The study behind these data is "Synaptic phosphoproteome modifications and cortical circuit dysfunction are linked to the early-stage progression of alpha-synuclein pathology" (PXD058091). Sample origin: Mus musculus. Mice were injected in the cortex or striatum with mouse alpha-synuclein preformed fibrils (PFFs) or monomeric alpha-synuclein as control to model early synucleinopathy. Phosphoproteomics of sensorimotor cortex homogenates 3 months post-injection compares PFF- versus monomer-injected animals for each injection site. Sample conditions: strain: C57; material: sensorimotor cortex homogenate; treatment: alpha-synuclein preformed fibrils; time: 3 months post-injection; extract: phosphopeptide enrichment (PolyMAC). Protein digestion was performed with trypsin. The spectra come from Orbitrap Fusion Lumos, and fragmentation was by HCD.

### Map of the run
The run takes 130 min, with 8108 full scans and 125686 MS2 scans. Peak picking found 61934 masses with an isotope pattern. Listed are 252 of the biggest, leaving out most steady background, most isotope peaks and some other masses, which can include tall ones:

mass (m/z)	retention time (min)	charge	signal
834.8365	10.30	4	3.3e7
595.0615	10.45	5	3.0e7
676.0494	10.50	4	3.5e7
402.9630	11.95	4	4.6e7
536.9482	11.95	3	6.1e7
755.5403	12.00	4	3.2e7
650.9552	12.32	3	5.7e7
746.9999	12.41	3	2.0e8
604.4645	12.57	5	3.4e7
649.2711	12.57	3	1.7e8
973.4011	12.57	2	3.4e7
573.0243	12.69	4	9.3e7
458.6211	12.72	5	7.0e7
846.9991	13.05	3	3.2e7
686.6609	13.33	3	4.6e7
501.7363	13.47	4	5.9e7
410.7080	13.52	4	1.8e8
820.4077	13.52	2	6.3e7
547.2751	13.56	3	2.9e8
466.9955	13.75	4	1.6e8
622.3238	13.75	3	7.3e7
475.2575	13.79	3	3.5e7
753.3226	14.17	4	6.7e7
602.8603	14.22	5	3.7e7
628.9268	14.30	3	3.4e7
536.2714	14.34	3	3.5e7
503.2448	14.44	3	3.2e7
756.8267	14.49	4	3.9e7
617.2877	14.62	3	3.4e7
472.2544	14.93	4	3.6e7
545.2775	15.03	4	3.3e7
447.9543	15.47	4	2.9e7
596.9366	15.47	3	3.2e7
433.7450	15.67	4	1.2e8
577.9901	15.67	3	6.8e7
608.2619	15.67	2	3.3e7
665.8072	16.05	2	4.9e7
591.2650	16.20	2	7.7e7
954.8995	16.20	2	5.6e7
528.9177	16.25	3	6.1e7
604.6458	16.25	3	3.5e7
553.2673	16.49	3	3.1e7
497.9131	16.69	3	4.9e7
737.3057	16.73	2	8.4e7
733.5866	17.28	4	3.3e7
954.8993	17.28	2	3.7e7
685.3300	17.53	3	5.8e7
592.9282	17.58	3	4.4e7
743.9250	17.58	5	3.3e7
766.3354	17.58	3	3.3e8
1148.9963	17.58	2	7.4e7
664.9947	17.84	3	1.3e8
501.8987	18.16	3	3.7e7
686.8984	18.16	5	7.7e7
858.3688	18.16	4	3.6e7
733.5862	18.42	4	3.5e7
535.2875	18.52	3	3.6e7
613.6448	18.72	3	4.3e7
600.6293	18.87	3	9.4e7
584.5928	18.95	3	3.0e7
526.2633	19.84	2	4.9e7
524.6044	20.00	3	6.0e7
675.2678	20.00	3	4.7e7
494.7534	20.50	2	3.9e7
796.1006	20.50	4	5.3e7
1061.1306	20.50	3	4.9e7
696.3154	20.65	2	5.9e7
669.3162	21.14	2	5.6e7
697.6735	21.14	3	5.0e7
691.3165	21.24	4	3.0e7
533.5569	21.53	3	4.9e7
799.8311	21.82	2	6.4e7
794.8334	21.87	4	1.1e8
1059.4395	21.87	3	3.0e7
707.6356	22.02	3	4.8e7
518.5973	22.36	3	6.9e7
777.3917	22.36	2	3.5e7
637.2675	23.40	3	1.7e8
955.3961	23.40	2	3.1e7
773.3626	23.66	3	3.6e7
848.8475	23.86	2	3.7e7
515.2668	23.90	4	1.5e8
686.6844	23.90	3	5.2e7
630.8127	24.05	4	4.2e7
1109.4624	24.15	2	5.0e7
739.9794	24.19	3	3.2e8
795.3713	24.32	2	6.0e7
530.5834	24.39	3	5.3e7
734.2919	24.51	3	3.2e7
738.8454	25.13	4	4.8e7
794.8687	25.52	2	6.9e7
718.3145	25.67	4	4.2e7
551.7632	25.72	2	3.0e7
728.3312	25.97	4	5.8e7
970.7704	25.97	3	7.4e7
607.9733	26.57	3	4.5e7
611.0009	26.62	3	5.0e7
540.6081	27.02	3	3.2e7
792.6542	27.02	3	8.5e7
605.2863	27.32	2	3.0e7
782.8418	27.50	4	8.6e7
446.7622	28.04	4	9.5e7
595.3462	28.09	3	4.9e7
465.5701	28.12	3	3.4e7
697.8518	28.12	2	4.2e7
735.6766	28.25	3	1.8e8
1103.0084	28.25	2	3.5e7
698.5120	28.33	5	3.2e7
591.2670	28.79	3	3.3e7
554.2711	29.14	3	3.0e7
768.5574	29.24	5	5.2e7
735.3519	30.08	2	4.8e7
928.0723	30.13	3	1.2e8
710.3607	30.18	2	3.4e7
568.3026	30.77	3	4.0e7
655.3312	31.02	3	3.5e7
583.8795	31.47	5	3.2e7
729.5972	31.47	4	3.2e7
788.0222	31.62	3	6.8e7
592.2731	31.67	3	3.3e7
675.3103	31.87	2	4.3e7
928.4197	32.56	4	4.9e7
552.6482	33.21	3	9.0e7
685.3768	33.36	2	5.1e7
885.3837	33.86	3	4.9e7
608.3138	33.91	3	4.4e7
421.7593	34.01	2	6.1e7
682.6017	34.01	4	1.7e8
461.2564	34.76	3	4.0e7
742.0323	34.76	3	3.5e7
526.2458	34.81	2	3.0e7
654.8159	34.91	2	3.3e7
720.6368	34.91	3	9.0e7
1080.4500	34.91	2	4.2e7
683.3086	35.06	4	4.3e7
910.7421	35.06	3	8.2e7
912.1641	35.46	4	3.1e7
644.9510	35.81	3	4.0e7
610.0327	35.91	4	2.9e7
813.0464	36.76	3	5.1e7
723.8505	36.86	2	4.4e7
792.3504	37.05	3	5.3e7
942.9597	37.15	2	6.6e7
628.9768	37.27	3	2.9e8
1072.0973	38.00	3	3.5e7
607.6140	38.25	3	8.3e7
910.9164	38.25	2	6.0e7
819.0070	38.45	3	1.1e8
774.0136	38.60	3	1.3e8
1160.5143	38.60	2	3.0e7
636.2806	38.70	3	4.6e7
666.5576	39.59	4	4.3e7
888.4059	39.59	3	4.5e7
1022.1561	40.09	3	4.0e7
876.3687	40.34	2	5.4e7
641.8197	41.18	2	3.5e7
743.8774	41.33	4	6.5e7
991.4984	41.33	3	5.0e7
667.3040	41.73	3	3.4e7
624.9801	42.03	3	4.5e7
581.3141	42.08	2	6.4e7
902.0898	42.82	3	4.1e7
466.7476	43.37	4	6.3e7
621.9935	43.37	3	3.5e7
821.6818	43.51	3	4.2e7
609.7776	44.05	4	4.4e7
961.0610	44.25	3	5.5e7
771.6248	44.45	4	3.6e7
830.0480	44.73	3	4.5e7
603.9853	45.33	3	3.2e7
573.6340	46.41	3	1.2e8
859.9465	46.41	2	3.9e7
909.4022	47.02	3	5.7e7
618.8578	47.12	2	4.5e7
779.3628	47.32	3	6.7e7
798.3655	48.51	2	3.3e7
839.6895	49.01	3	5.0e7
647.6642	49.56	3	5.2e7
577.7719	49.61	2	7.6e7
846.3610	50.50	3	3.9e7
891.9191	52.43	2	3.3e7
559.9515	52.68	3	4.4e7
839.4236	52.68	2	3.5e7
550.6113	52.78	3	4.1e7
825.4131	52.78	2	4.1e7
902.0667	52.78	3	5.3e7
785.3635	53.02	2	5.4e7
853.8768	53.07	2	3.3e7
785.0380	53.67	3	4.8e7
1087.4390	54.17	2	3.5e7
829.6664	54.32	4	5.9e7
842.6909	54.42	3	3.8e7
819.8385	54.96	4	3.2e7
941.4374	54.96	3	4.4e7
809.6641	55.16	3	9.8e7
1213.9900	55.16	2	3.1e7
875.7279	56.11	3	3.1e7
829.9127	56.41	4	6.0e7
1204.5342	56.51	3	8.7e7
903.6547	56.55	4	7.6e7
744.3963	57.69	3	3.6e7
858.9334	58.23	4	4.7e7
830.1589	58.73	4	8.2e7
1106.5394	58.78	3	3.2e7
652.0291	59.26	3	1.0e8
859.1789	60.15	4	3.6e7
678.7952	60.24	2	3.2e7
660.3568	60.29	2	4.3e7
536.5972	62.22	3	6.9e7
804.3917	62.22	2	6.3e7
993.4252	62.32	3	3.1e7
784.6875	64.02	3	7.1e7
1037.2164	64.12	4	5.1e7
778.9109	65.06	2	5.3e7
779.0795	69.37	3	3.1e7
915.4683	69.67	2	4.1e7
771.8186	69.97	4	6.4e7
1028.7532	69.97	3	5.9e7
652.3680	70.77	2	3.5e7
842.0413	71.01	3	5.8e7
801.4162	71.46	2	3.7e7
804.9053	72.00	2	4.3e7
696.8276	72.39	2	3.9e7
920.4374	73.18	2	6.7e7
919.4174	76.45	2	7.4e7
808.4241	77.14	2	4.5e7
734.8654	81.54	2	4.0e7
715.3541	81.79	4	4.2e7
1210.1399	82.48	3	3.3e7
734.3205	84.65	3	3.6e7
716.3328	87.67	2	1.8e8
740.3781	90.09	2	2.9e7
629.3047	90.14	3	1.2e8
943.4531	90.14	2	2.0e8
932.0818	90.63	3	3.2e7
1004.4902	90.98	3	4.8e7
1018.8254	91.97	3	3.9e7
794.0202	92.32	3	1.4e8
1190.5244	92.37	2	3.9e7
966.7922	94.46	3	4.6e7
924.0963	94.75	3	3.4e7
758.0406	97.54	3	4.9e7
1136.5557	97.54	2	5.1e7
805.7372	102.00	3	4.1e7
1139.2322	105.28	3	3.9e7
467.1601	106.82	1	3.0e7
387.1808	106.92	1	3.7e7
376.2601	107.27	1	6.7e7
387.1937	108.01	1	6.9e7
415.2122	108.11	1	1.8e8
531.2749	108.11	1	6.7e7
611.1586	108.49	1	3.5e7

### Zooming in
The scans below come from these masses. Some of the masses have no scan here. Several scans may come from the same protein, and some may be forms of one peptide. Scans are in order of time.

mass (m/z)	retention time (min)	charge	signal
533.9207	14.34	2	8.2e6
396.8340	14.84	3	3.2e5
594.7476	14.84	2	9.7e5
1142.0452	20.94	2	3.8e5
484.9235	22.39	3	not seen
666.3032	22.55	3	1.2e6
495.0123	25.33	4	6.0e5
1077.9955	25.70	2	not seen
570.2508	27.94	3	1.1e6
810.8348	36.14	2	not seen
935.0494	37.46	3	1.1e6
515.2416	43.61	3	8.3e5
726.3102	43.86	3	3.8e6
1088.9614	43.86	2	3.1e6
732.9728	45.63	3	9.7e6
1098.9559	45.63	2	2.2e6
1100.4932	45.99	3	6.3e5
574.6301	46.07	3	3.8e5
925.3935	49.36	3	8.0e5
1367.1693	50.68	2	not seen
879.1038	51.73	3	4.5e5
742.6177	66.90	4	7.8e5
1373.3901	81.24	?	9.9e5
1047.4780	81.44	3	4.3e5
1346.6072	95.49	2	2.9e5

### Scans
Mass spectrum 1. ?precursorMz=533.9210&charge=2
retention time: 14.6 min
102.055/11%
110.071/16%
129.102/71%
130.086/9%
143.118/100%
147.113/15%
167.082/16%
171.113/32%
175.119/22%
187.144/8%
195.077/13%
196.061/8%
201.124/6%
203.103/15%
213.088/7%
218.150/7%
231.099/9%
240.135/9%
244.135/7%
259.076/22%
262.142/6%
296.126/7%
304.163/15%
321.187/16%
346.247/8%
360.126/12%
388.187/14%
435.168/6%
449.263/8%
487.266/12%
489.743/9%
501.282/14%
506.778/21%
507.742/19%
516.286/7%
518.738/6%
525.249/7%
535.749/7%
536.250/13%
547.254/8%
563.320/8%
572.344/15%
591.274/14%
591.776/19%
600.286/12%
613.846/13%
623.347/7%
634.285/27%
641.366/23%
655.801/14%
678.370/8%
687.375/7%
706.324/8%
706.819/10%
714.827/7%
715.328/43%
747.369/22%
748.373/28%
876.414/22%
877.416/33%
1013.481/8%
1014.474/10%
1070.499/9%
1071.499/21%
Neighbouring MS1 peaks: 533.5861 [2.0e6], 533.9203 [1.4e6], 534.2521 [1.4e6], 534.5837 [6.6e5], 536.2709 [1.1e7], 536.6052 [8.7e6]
Labelled peaks: none
Candidate peptides: no reliable match

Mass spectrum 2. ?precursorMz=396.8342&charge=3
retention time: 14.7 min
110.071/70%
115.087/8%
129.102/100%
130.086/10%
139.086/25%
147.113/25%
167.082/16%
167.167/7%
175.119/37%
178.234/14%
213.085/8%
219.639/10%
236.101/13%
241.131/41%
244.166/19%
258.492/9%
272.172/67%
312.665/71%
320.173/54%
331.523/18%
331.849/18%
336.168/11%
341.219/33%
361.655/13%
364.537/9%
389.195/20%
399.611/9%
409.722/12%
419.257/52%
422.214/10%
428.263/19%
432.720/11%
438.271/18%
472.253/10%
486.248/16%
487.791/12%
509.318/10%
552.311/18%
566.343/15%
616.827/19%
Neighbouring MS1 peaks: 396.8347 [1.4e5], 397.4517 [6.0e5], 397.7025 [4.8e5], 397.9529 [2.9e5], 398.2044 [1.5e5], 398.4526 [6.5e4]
Labelled peaks:
- 147.11: y1 +K
- 244.17: y2 +P
- 341.22: y3 +P
- 438.27: y4 +P
- 219.64: y4++
- 320.17: b2 +RY
- 129.10: y1-H2O
- 130.09: y1-NH3
- 389.20: b3-H3PO4
- 486.25: b4-H3PO4
Candidate peptides:
#1 RYS(ph)PS(ph)PPPK (98%)

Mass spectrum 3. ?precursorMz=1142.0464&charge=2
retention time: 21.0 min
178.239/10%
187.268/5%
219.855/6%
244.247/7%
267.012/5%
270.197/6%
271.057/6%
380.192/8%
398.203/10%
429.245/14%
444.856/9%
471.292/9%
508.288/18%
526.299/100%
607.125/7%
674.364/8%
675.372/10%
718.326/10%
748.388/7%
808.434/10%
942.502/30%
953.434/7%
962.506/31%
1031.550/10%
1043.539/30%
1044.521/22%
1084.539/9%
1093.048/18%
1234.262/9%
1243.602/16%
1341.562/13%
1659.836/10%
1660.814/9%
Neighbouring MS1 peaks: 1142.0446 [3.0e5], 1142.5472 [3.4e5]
Labelled peaks:
- 429.25: y4
- 526.30: y5 +P
- 808.43: y8 +GPQ
- 962.51: y10 +PG
- 471.29: b5
- 942.50: b10
- 1243.60: y13-H3PO4
- 1093.05: parent-H3PO4++
- 380.19: internal GPQP
Candidate peptides:
#1 KSLAASGAQQPDS(ph)PGGPQPPGQK (90%)

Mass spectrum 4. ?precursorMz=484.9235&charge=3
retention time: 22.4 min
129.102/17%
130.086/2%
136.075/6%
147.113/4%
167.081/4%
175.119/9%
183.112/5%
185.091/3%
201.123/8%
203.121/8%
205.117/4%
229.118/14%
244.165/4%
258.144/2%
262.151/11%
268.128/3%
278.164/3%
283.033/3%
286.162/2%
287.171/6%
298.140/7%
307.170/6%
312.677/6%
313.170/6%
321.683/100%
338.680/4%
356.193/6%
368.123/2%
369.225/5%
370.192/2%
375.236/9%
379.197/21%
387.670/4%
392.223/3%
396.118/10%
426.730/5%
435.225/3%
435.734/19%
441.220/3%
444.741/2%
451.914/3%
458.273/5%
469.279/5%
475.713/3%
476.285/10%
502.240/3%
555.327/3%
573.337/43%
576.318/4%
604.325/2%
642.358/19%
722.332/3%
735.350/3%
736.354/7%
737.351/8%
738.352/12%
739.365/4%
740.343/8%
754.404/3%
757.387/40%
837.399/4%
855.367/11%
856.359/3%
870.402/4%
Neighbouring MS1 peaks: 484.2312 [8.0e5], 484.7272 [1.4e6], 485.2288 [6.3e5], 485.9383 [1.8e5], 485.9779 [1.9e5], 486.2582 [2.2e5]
Labelled peaks: none
Candidate peptides: not identified

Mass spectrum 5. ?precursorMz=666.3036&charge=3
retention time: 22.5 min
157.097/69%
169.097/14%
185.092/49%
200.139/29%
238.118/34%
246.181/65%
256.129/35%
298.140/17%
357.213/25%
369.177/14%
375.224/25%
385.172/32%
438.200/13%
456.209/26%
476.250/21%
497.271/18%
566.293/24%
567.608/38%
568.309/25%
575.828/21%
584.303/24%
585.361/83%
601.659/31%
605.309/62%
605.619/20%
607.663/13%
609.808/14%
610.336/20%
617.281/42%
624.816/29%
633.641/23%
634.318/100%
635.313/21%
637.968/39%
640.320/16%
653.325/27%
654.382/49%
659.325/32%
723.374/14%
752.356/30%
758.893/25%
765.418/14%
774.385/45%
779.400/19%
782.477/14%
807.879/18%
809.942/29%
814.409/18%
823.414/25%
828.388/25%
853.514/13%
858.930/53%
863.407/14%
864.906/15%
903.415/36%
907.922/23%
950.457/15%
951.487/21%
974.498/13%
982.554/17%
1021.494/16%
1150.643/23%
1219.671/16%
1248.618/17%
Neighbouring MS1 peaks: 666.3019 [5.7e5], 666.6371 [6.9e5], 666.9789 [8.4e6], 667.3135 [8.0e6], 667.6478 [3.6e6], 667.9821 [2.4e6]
Labelled peaks:
- 774.39: y7
- 903.42: y8 +E
- 752.36: y13++
- 807.88: y14-NH3++
- 633.64: parent-H3PO4+++
Candidate peptides:
#1 T(ph)PSKEDVEKEGEENGLR (50%)
#2 TPS(ph)KEDVEKEGEENGLR (10%)

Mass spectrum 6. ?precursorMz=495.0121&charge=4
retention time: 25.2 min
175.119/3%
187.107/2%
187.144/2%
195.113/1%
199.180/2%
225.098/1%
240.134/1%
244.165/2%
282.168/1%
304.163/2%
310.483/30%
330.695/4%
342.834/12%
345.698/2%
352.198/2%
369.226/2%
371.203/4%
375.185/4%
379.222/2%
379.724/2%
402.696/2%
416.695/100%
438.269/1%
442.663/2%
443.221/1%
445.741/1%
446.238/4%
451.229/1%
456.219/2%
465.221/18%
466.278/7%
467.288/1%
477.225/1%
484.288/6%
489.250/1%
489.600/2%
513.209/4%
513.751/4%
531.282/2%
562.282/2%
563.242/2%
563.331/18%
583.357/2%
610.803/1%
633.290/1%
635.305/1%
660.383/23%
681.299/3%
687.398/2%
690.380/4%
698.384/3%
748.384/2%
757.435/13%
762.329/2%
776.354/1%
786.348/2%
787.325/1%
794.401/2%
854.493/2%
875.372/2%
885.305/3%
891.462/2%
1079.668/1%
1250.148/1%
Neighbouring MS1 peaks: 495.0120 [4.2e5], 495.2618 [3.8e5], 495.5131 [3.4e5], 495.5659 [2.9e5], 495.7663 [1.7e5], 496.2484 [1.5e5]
Labelled peaks:
- 175.12: y1 +R
- 369.23: y3 +PP
- 466.28: y4 +P
- 563.33: y5 +P
- 282.17: y5++
- 660.38: y6 +P
- 330.70: y6++
- 757.44: y7 +P
- 379.22: y7++
- 854.49: y8 +P
- 416.70: b7++
- 465.22: b8++ +P
- 310.48: b8+++
- 513.75: b9++ +P
- 342.83: b9+++
- 375.19: b10+++ +P
- 610.80: b11++ +P
- 352.20: y3-NH3
- 456.22: b8-H2O++
- 195.11: internal PP
Candidate peptides:
#1 RRSPS(ph)PAPPPPPPPPPPR (65%)
#2 RRS(ph)PSPAPPPPPPPPPPR (35%)

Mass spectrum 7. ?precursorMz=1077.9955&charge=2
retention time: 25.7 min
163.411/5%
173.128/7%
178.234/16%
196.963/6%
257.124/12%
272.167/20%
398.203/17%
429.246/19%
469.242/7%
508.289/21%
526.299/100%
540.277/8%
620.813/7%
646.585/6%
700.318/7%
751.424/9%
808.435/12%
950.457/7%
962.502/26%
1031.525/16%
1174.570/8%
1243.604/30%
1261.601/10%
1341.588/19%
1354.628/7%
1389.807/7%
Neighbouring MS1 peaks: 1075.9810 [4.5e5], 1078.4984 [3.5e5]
Relative to scan 3, the neutral mass is about 128.10 Da lighter. The peaks in common include that scan's y4, y5, y8 and y10.
Labelled peaks:
- 429.25: y4
- 526.30: y5 +P
- 808.44: y8 +GPQ
- 962.50: y10 +PG
- 1341.59: y13 +PDS(ph)
- 1031.53: y11-H3PO4
- 1243.60: y13-H3PO4
- 469.24: b6-H2O
- 540.28: b7-H2O
- 173.13: a2
- 257.12: internal QQ
Candidate peptides:
#1 SLAASGAQQPDS(ph)PGGPQPPGQK (90%)

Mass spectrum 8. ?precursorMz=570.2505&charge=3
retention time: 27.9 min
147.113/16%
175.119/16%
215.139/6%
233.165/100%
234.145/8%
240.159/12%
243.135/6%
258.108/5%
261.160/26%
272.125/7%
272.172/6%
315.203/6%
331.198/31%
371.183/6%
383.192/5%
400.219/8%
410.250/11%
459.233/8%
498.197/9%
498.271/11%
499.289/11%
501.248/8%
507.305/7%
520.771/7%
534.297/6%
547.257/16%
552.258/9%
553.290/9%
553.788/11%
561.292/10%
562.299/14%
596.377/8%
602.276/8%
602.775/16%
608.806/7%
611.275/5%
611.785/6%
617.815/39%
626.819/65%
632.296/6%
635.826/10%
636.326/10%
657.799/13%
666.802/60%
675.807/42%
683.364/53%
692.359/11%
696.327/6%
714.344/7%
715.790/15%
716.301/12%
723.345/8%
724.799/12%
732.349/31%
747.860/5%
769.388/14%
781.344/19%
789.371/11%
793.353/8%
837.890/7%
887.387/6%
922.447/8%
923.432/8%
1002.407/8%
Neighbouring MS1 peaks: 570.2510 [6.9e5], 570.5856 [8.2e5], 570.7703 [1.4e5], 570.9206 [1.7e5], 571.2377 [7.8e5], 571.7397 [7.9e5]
Labelled peaks:
- 147.11: y1 +K
- 234.15: y2 +S
- 331.20: y3 +P
- 498.20: y4 +S(ph)
- 781.34: y7 +PSV
- 724.80: y12++
- 261.16: b2 +FL
- 400.22: y4-H3PO4
- 499.29: y5-H3PO4
- 547.26: y10-H3PO4++
- 675.81: y12-H3PO4++
- 715.79: y12-H2O++
- 732.35: y13-H3PO4++
- 233.17: a2
- 215.14: internal LE-CO
- 243.14: internal LE
- 258.11: internal EQ
Candidate peptides:
#1 FLEQSRS(ph)PSVS(ph)PSK (65%)
#2 FLEQS(ph)RSPSVS(ph)PSK (25%)
#3 FLEQSRSPS(ph)VS(ph)PSK (5%)

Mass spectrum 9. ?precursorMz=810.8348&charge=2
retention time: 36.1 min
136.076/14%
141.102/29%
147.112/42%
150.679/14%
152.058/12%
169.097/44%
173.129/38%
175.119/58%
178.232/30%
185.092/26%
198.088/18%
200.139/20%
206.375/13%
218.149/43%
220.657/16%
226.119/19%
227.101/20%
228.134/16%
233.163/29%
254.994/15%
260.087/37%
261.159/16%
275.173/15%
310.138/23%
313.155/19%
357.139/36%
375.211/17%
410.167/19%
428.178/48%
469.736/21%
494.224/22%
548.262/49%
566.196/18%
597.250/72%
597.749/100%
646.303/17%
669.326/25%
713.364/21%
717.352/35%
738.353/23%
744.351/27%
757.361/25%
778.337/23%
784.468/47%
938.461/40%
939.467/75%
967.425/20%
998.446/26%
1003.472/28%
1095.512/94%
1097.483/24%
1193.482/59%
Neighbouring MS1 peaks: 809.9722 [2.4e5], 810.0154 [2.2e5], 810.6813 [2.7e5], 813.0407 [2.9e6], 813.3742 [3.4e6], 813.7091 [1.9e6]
Labelled peaks:
- 147.11: y1 +K
- 218.15: y2 +A
- 717.35: y6
- 1193.48: y10
- 597.25: y10++
- 260.09: b3 +SGD
- 357.14: b4 +P
- 428.18: b5 +A
- 200.14: y2-H2O
- 998.45: y9-H3PO4
- 1095.51: y10-H3PO4
- 548.26: y10-H3PO4++
- 410.17: b5-H2O
- 310.14: internal PPD
- 597.75: y10++ M+1
Candidate peptides:
#1 SGDPAPPDS(ph)PSWEAK (98%)

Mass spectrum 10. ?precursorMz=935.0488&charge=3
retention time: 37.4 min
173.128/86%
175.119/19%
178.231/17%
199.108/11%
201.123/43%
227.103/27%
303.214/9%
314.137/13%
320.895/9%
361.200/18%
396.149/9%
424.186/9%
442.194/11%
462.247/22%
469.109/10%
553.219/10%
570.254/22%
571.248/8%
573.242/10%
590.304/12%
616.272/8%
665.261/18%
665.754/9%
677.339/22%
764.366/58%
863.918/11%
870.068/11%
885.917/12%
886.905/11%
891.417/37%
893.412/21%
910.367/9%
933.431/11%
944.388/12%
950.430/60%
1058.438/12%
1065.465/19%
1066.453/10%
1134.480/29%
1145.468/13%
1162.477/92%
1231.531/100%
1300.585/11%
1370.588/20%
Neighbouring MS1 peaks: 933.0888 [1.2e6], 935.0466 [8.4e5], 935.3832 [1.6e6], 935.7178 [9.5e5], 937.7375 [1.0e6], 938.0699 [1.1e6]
Labelled peaks:
- 175.12: y1 +R
- 361.20: y2 +W
- 462.25: y3 +T
- 590.30: y4 +Q
- 677.34: y5 +S
- 764.37: y6 +S
- 893.41: y7 +E
- 950.43: y8 +G
- 1065.47: y9 +D
- 665.26: y11++ +PS(ph)
- 201.12: b2 +SL
- 1134.48: y10-H3PO4
- 1231.53: y11-H3PO4
- 616.27: y11-H3PO4++
- 1370.59: b13-NH3
- 173.13: a2
- 199.11: internal EP-CO
- 227.10: internal EP
- 314.14: internal PES
- 442.19: internal PESQ
- 570.25: internal PESQQ
Candidate peptides:
#1 SLEPESQQSSAENSPS(ph)DGESSQTWR (99%)

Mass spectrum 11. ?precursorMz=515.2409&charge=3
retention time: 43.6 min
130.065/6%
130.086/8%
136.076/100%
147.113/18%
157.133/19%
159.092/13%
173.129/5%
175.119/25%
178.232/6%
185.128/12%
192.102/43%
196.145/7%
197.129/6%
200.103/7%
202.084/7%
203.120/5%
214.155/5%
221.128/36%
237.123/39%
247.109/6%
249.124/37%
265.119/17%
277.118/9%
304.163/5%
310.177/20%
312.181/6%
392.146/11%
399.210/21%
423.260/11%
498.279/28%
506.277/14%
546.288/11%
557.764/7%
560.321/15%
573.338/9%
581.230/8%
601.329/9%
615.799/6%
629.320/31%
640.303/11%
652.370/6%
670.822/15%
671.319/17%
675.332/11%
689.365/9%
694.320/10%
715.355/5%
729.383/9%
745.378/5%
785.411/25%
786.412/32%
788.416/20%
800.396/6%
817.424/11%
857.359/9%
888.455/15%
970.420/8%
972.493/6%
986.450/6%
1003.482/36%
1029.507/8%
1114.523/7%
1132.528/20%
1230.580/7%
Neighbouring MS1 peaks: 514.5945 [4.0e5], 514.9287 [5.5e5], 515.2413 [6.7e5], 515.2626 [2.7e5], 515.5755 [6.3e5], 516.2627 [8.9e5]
Labelled peaks:
- 147.11: y1 +K
- 310.18: y2 +Y
- 423.26: y3 +I
- 560.32: y4 +H
- 689.37: y5 +E
- 817.42: y6 +Q
- 888.46: y7 +A
- 1003.48: y8 +D
- 1132.53: y9 +E
- 640.30: y10++ +F
- 265.12: b2 +YT
- 130.09: y1-NH3
- 800.40: y6-NH3
- 986.45: y8-NH3
- 1114.52: y9-H2O
- 557.76: y9-H2O++
- 247.11: b2-H2O
- 237.12: a2
- 392.15: internal FED
- 136.08: immonium Y
Candidate peptides:
#1 YTFEDAQEHIYK (99%)
Probably co-isolated: LAQSNGWGVMVSHR [z=3] - y1 175.12, b2 185.13, y2 312.18, y3 399.21, y4 498.28, y5 629.32, y7 785.41

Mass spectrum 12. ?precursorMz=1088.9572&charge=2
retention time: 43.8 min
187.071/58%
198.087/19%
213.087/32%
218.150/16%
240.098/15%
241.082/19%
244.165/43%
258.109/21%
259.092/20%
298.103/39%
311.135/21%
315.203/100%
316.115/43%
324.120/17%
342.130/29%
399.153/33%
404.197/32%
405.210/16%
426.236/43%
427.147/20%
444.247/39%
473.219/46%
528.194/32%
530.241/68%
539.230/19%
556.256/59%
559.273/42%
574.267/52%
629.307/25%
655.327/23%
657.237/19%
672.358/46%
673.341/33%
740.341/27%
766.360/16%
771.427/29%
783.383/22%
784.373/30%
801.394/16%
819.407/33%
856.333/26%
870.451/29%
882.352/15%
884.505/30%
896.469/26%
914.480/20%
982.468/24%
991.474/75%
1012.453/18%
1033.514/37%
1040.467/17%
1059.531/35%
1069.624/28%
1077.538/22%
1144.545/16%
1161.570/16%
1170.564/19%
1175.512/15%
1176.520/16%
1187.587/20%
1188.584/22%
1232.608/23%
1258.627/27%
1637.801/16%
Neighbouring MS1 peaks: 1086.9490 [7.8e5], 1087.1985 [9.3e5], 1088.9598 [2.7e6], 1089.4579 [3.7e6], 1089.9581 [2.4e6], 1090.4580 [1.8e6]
Labelled peaks:
- 244.17: y2 +PK
- 404.20: y3 +C(cam)
- 1012.45: y8
- 1175.51: y9 +Y
- 473.22: y4-H3PO4
- 574.27: y5-H3PO4
- 673.34: y6-H3PO4
- 801.39: y7-H3PO4
- 882.35: y7-NH3
- 914.48: y8-H3PO4
- 1077.54: y9-H3PO4
- 213.09: b2-H2O
- 342.13: b3-H2O
- 399.15: b4-H2O
- 528.19: b5-H2O
- 657.24: b6-H2O
- 856.33: b8-H2O
- 298.10: internal EGE-H2O
- 316.12: internal EGE
- 405.21: internal QYL
- 1176.52: y9 M+1
Candidate peptides:
#1 ETEGEEQAQYLQVTS(ph)C(cam)PK (90%)

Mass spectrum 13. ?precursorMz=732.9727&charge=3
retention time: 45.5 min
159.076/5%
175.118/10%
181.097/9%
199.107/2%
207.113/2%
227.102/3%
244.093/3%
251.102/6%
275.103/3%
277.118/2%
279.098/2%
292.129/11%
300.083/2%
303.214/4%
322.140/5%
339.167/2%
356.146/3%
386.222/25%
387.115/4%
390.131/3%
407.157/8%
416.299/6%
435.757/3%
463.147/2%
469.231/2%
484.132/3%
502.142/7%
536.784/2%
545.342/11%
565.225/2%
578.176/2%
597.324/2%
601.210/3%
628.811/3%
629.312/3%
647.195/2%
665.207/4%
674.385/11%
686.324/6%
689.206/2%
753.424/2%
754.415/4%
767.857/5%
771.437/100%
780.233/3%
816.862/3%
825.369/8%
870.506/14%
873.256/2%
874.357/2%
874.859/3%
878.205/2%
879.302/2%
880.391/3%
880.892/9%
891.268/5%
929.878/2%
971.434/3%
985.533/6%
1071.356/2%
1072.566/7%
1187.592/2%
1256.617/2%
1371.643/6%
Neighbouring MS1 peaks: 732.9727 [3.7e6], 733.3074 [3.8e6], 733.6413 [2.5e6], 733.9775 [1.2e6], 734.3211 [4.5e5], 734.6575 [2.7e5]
Labelled peaks:
- 175.12: y1 +R
- 303.21: y2 +K
- 416.30: y3 +L
- 545.34: y4 +E
- 674.39: y5 +E
- 771.44: y6 +P
- 386.22: y6++
- 870.51: y7 +V
- 435.76: y7++
- 985.53: y8 +D
- 1072.57: y9 +S
- 536.78: y9++
- 1187.59: y10 +D
- 874.36: y14++
- 159.08: b2 +SA
- 322.14: b3 +Y
- 565.23: b5 +QD
- 753.42: y6-H2O
- 754.42: y6-NH3
- 1256.62: y11-H3PO4
- 628.81: y11-H3PO4++
- 1371.64: y12-H3PO4
- 686.32: y12-H3PO4++
- 767.86: y13-H3PO4++
- 825.37: y14-H3PO4++
- 929.88: y15-NH3++
- 199.11: internal PE-CO
- 227.10: internal PE
- 244.09: internal QD
- 251.10: internal DY-CO
- 279.10: internal DY
- 292.13: internal YQ
- 356.15: internal PEE
- 407.16: internal YQD
- 469.23: internal PEEL
- 597.32: internal PEELK
- 629.31: y11-H3PO4++ M+1
- 874.86: y14++ M+1
Candidate peptides:
#1 SAYQDYDS(ph)DSDVPEELKR (99%)

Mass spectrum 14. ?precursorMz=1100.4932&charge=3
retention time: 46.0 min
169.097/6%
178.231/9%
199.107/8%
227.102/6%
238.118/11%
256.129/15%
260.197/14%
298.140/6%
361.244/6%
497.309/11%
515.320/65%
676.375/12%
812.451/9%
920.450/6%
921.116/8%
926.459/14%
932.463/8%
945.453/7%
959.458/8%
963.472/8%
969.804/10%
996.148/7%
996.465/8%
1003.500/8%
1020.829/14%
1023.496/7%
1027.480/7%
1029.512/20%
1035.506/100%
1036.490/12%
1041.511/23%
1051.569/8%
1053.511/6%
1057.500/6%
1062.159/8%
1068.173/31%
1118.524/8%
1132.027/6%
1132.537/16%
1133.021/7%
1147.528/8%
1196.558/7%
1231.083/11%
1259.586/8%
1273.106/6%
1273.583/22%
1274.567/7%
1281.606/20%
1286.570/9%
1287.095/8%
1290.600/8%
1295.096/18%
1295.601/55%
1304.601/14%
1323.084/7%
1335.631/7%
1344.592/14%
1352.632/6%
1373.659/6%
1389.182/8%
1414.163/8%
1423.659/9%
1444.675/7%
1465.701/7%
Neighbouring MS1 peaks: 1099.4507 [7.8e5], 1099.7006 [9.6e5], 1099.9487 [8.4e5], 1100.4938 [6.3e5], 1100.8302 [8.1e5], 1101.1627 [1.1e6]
Labelled peaks:
- 260.20: y2 +LK
- 361.24: y3 +T
- 515.32: y5 +PG
- 812.45: y8 +PAE
- 1051.57: y11 +PAA
- 676.38: y14++ +GSR
- 1057.50: y21++
- 497.31: y5-H2O
- 920.45: y19-NH3++
Candidate peptides:
#1 T(ph)PEPLSRTGS(ph)QEGTSMEGSRPAAPAEPGTLK (10%)
#2 T(ph)PEPLS(ph)RTGSQEGTSMEGSRPAAPAEPGTLK (10%)
#3 T(ph)PEPLSRTGSQEGTS(ph)MEGSRPAAPAEPGTLK (5%)
#4 TPEPLS(ph)RTGS(ph)QEGTSMEGSRPAAPAEPGTLK (5%)

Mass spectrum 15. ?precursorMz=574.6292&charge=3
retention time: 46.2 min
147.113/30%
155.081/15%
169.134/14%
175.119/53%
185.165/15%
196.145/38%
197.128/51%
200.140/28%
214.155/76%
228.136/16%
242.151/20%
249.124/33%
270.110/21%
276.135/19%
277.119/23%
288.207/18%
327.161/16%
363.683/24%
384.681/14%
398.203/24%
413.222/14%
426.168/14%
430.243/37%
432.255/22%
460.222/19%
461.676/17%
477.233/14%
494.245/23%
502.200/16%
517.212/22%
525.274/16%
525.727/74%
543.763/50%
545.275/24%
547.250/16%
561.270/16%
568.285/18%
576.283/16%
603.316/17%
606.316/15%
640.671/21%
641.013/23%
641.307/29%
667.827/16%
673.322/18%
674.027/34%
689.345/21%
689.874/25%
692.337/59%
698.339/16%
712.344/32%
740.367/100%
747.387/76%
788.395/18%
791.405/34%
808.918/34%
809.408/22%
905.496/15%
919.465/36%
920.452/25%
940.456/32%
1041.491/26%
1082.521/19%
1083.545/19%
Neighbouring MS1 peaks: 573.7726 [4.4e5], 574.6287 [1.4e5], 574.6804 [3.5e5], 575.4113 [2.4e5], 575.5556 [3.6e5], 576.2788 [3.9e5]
Labelled peaks:
- 175.12: y1 +R
- 430.24: y4 +SAP
- 692.34: y6 +FD
- 791.41: y7 +V
- 919.47: y8 +Q
- 1082.52: y9 +Y
- 740.37: y13++
- 242.15: b2 +QI
- 788.40: y14-NH3++
- 214.16: a2
- 568.29: parent-H2O+++
- 270.11: internal PGD
- 398.20: internal PGDK
- 561.27: internal PGDKY
Candidate peptides:
#1 QIPGDKYQVFDSAPR selected as M+1 (99%)

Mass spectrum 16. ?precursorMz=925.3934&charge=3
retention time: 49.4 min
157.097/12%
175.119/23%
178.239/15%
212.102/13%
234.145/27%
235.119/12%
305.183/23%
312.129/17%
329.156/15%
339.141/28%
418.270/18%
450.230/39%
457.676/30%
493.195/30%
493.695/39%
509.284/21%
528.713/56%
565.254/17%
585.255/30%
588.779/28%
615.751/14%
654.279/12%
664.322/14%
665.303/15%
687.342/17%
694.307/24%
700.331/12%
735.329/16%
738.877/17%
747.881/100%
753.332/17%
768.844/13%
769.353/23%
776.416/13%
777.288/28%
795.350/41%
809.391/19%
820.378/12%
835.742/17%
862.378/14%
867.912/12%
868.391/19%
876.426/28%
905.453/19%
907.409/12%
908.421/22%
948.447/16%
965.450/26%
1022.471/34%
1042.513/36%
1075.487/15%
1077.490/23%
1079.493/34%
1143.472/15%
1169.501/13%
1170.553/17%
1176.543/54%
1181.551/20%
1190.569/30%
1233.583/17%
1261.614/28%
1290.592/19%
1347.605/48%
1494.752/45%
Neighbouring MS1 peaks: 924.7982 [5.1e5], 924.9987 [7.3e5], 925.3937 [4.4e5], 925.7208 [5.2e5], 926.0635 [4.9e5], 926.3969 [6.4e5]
Labelled peaks:
- 175.12: y1 +R
- 450.23: y4 +SST
- 565.25: y5 +D
- 694.31: y6 +E
- 795.35: y7 +T
- 908.42: y8 +L
- 965.45: y9 +G
- 1022.47: y10 +G
- 1079.49: y11 +G
- 1176.54: y12 +P
- 588.78: y12++
- 1233.58: y13 +G
- 1290.59: y14 +G
- 1347.61: y15 +G
- 585.26: b5
- 339.14: y6-NH3++
- 665.30: y15-H2O++
- 654.28: b6-H3PO4
- 753.33: b7-H3PO4
- 1143.47: b11-H3PO4
- 615.75: b12-H3PO4++
- 212.10: internal GGP
Candidate peptides:
#1 SLSC(cam)HS(ph)VGSMDSVGGGPGGGLTEDSSTR (35%)
#2 S(ph)LSC(cam)HSVGSMDSVGGGPGGGLTEDSSTR (25%)
#3 SLS(ph)C(cam)HSVGSMDSVGGGPGGGLTEDSSTR (10%)
#4 SLSC(cam)HSVGS(ph)MDSVGGGPGGGLTEDSSTR (10%)

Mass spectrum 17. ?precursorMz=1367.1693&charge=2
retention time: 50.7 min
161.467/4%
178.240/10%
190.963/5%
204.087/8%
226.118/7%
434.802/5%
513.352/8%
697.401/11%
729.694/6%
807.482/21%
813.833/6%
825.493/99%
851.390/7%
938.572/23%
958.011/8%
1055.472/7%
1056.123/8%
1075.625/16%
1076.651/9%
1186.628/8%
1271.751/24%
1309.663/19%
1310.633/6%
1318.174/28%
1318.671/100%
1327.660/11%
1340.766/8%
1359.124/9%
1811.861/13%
Labelled peaks:
- 513.35: y4
- 825.49: y7 +PSQ
- 938.57: y8 +I
- 1075.63: y9 +H
- 1271.75: y11 +PV
- 851.39: b8
- 807.48: y7-H2O
- 1340.77: y12-H3PO4
- 1318.17: parent-H3PO4++
- 226.12: internal QP
Candidate peptides:
#1 SVYGVTDETQSQS(ph)PVHIPSQPIRK (75%)
#2 SVYGVTDETQS(ph)QSPVHIPSQPIRK (5%)

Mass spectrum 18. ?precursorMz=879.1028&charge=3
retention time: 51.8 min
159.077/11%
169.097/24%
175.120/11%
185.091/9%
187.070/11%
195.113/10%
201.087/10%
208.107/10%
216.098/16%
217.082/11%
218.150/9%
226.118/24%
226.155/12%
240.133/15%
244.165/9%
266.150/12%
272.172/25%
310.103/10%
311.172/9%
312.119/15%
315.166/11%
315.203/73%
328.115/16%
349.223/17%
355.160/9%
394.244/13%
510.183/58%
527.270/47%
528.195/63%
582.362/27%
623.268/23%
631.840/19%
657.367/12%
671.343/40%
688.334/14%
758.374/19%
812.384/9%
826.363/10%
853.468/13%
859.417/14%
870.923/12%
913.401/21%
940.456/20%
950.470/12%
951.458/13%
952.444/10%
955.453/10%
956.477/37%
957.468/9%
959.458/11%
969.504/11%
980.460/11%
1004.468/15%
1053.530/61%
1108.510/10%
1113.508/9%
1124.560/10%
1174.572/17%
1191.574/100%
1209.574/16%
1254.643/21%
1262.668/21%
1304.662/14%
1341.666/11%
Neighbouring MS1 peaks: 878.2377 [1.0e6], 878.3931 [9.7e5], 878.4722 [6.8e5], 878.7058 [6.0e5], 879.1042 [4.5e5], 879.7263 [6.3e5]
Labelled peaks:
- 218.15: y2 +AK
- 315.20: y3 +P
- 582.36: y6 +PAV
- 969.50: y9 +NWS
- 1254.64: y12 +PST
- 1341.67: y13 +S
- 671.34: y13++
- 226.16: b2 +KP
- 394.24: b4 +PA
- 951.46: b9
- 1209.57: b23++
- 1053.53: y10-NH3
- 527.27: y10-NH3++
- 657.37: b7-H3PO4
- 266.15: internal PPA
- 315.17: internal VQS
Candidate peptides:
#1 KPPAPPS(ph)PVQSQSPSTNWSPAVPAK (85%)

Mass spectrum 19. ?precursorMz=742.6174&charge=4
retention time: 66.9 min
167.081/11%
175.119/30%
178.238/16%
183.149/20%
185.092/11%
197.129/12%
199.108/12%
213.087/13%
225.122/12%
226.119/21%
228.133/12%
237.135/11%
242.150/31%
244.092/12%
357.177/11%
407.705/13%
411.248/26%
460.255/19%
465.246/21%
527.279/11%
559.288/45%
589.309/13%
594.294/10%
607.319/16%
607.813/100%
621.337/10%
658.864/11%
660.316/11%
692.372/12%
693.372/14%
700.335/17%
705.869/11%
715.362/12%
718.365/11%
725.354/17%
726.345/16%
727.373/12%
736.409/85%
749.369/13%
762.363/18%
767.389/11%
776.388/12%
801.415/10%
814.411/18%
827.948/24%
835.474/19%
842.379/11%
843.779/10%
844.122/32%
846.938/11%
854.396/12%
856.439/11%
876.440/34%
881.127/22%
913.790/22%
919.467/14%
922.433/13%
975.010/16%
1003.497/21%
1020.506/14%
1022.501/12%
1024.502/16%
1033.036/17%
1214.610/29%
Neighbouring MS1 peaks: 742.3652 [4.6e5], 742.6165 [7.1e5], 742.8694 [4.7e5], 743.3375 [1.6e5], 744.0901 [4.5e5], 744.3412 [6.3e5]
Labelled peaks:
- 175.12: y1 +R
- 1020.51: y9
- 559.29: y10++ +P
- 1214.61: y11 +P
- 607.81: y11++
- 705.87: y13++ +PV
- 183.15: a2
- 357.18: internal PAST
Candidate peptides:
#1 LPPASTPTSPSS(ph)PGLSPVPPPDKVDGFSR (15%)
#2 LPPASTPTS(ph)PSSPGLSPVPPPDKVDGFSR (15%)
#3 LPPASTPTSPSSPGLS(ph)PVPPPDKVDGFSR (10%)
#4 LPPAST(ph)PTSPSSPGLSPVPPPDKVDGFSR (10%)

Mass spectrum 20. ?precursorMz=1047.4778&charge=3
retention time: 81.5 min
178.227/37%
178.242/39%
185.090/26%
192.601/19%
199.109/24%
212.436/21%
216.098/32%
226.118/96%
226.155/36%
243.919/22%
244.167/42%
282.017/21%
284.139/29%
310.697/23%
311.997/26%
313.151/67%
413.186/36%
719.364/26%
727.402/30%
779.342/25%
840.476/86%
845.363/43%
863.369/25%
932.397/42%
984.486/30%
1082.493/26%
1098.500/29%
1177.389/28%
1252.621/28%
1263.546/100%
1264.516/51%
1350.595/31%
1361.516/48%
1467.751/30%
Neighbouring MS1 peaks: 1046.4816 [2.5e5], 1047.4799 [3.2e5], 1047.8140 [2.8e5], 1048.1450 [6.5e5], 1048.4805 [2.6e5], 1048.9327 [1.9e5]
Labelled peaks:
- 244.17: y2 +PK
- 1361.52: y13
- 226.16: b2 +KP
- 727.40: b7
- 840.48: b8 +L
- 1467.75: b14
- 845.36: y9-H3PO4
- 932.40: y10-H3PO4
- 1263.55: y13-H3PO4
- 1350.60: y14-H3PO4
- 216.10: internal GAS
- 313.15: internal SPQ
Candidate peptides:
#1 KPSLVSDLPWEGASPQSPSFSGSEDSGS(ph)PK (50%)
#2 KPSLVSDLPWEGASPQSPSFSGSEDS(ph)GSPK (20%)
#3 KPSLVSDLPWEGASPQSPSFSGS(ph)EDSGSPK (15%)

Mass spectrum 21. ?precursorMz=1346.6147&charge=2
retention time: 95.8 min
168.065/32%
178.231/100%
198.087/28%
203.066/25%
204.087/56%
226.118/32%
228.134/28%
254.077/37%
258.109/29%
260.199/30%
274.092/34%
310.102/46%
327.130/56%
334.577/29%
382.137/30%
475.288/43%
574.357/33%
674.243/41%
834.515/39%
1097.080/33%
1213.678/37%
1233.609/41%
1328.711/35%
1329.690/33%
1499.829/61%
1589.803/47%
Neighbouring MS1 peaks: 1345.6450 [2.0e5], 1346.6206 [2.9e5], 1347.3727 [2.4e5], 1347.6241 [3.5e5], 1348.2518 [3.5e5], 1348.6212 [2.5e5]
Labelled peaks:
- 260.20: y2 +LK
- 475.29: y4 +NT
- 574.36: y5 +V
- 834.52: y7 +FL
- 1213.68: y10 +LHE
- 1328.71: y11 +D
- 203.07: b2 +DS
Candidate peptides:
#1 DSS(ph)QEYTDSTGIDLHEFLVNTLK (30%)
#2 DSSQEY(ph)TDSTGIDLHEFLVNTLK (20%)
#3 DSSQEYTDS(ph)TGIDLHEFLVNTLK (15%)
#4 DSSQEYT(ph)DSTGIDLHEFLVNTLK (5%)

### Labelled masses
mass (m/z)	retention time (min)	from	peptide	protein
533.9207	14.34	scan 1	no label	-
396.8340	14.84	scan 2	RYS(ph)PS(ph)PPPK	Srrm1
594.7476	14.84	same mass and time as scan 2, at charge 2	RYS(ph)PS(ph)PPPK	Srrm1
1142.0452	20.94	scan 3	KSLAASGAQQPDS(ph)PGGPQPPGQK	Habp4
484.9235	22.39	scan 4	no label	-
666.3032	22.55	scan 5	T(ph)PSKEDVEKEGEENGLR (uncertain)	R3hdm2, if the peptide is right
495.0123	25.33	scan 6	RRSPS(ph)PAPPPPPPPPPPR (site uncertain)	Srrm1
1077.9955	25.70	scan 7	SLAASGAQQPDS(ph)PGGPQPPGQK	Habp4
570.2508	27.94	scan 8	FLEQSRS(ph)PSVS(ph)PSK (site uncertain)	Vps50
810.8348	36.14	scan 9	SGDPAPPDS(ph)PSWEAK	Scaf1
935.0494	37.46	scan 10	SLEPESQQSSAENSPS(ph)DGESSQTWR	Hid1
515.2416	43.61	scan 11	YTFEDAQEHIYK	Rgs6 (or a close relative)
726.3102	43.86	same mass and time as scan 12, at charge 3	ETEGEEQAQYLQVTS(ph)C(cam)PK	Kcna2
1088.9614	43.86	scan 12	ETEGEEQAQYLQVTS(ph)C(cam)PK	Kcna2
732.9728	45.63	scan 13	SAYQDYDS(ph)DSDVPEELKR	Vps50
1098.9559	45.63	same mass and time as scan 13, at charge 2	SAYQDYDS(ph)DSDVPEELKR	Vps50
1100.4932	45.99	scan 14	T(ph)PEPLSRTGS(ph)QEGTSMEGSRPAAPAEPGTLK (only a guess)	Hid1, if the peptide is right
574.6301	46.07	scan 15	QIPGDKYQVFDSAPR selected as M+1	Ngef
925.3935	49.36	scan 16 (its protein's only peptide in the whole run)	SLSC(cam)HS(ph)VGSMDSVGGGPGGGLTEDSSTR (site uncertain)	Nyap1 (rests on one peptide)
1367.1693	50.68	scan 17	SVYGVTDETQSQS(ph)PVHIPSQPIRK (uncertain)	Rgs6, if the peptide is right
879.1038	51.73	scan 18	KPPAPPS(ph)PVQSQSPSTNWSPAVPAK	Srrm1
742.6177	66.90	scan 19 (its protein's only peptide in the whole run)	LPPASTPTSPSS(ph)PGLSPVPPPDKVDGFSR (only a guess)	Ppp2r5b, if the peptide is right (rests on one peptide)
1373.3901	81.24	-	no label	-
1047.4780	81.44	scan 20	KPSLVSDLPWEGASPQSPSFSGSEDSGS(ph)PK (site uncertain)	Sntb2
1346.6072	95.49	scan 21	DSS(ph)QEYTDSTGIDLHEFLVNTLK (only a guess)	R3hdm2, if the peptide is right

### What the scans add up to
- Scans 2, 6 and 18: 3 peptides of Serine/arginine repetitive matrix protein 1 (Srrm1, Q52KI8). These scans cover residues 570-587, 622-630 and 804-828 of its 946 residues.
- Scans 3 and 7: 2 peptides of Intracellular hyaluronan-binding protein 4 (Habp4, Q9JKS5). These scans cover residues 96-118 of its 411 residues.
- Scans 8 and 13: 2 peptides of Syndetin (Vps50, Q8CI71). These scans cover residues 488-501 and 552-569 of its 964 residues.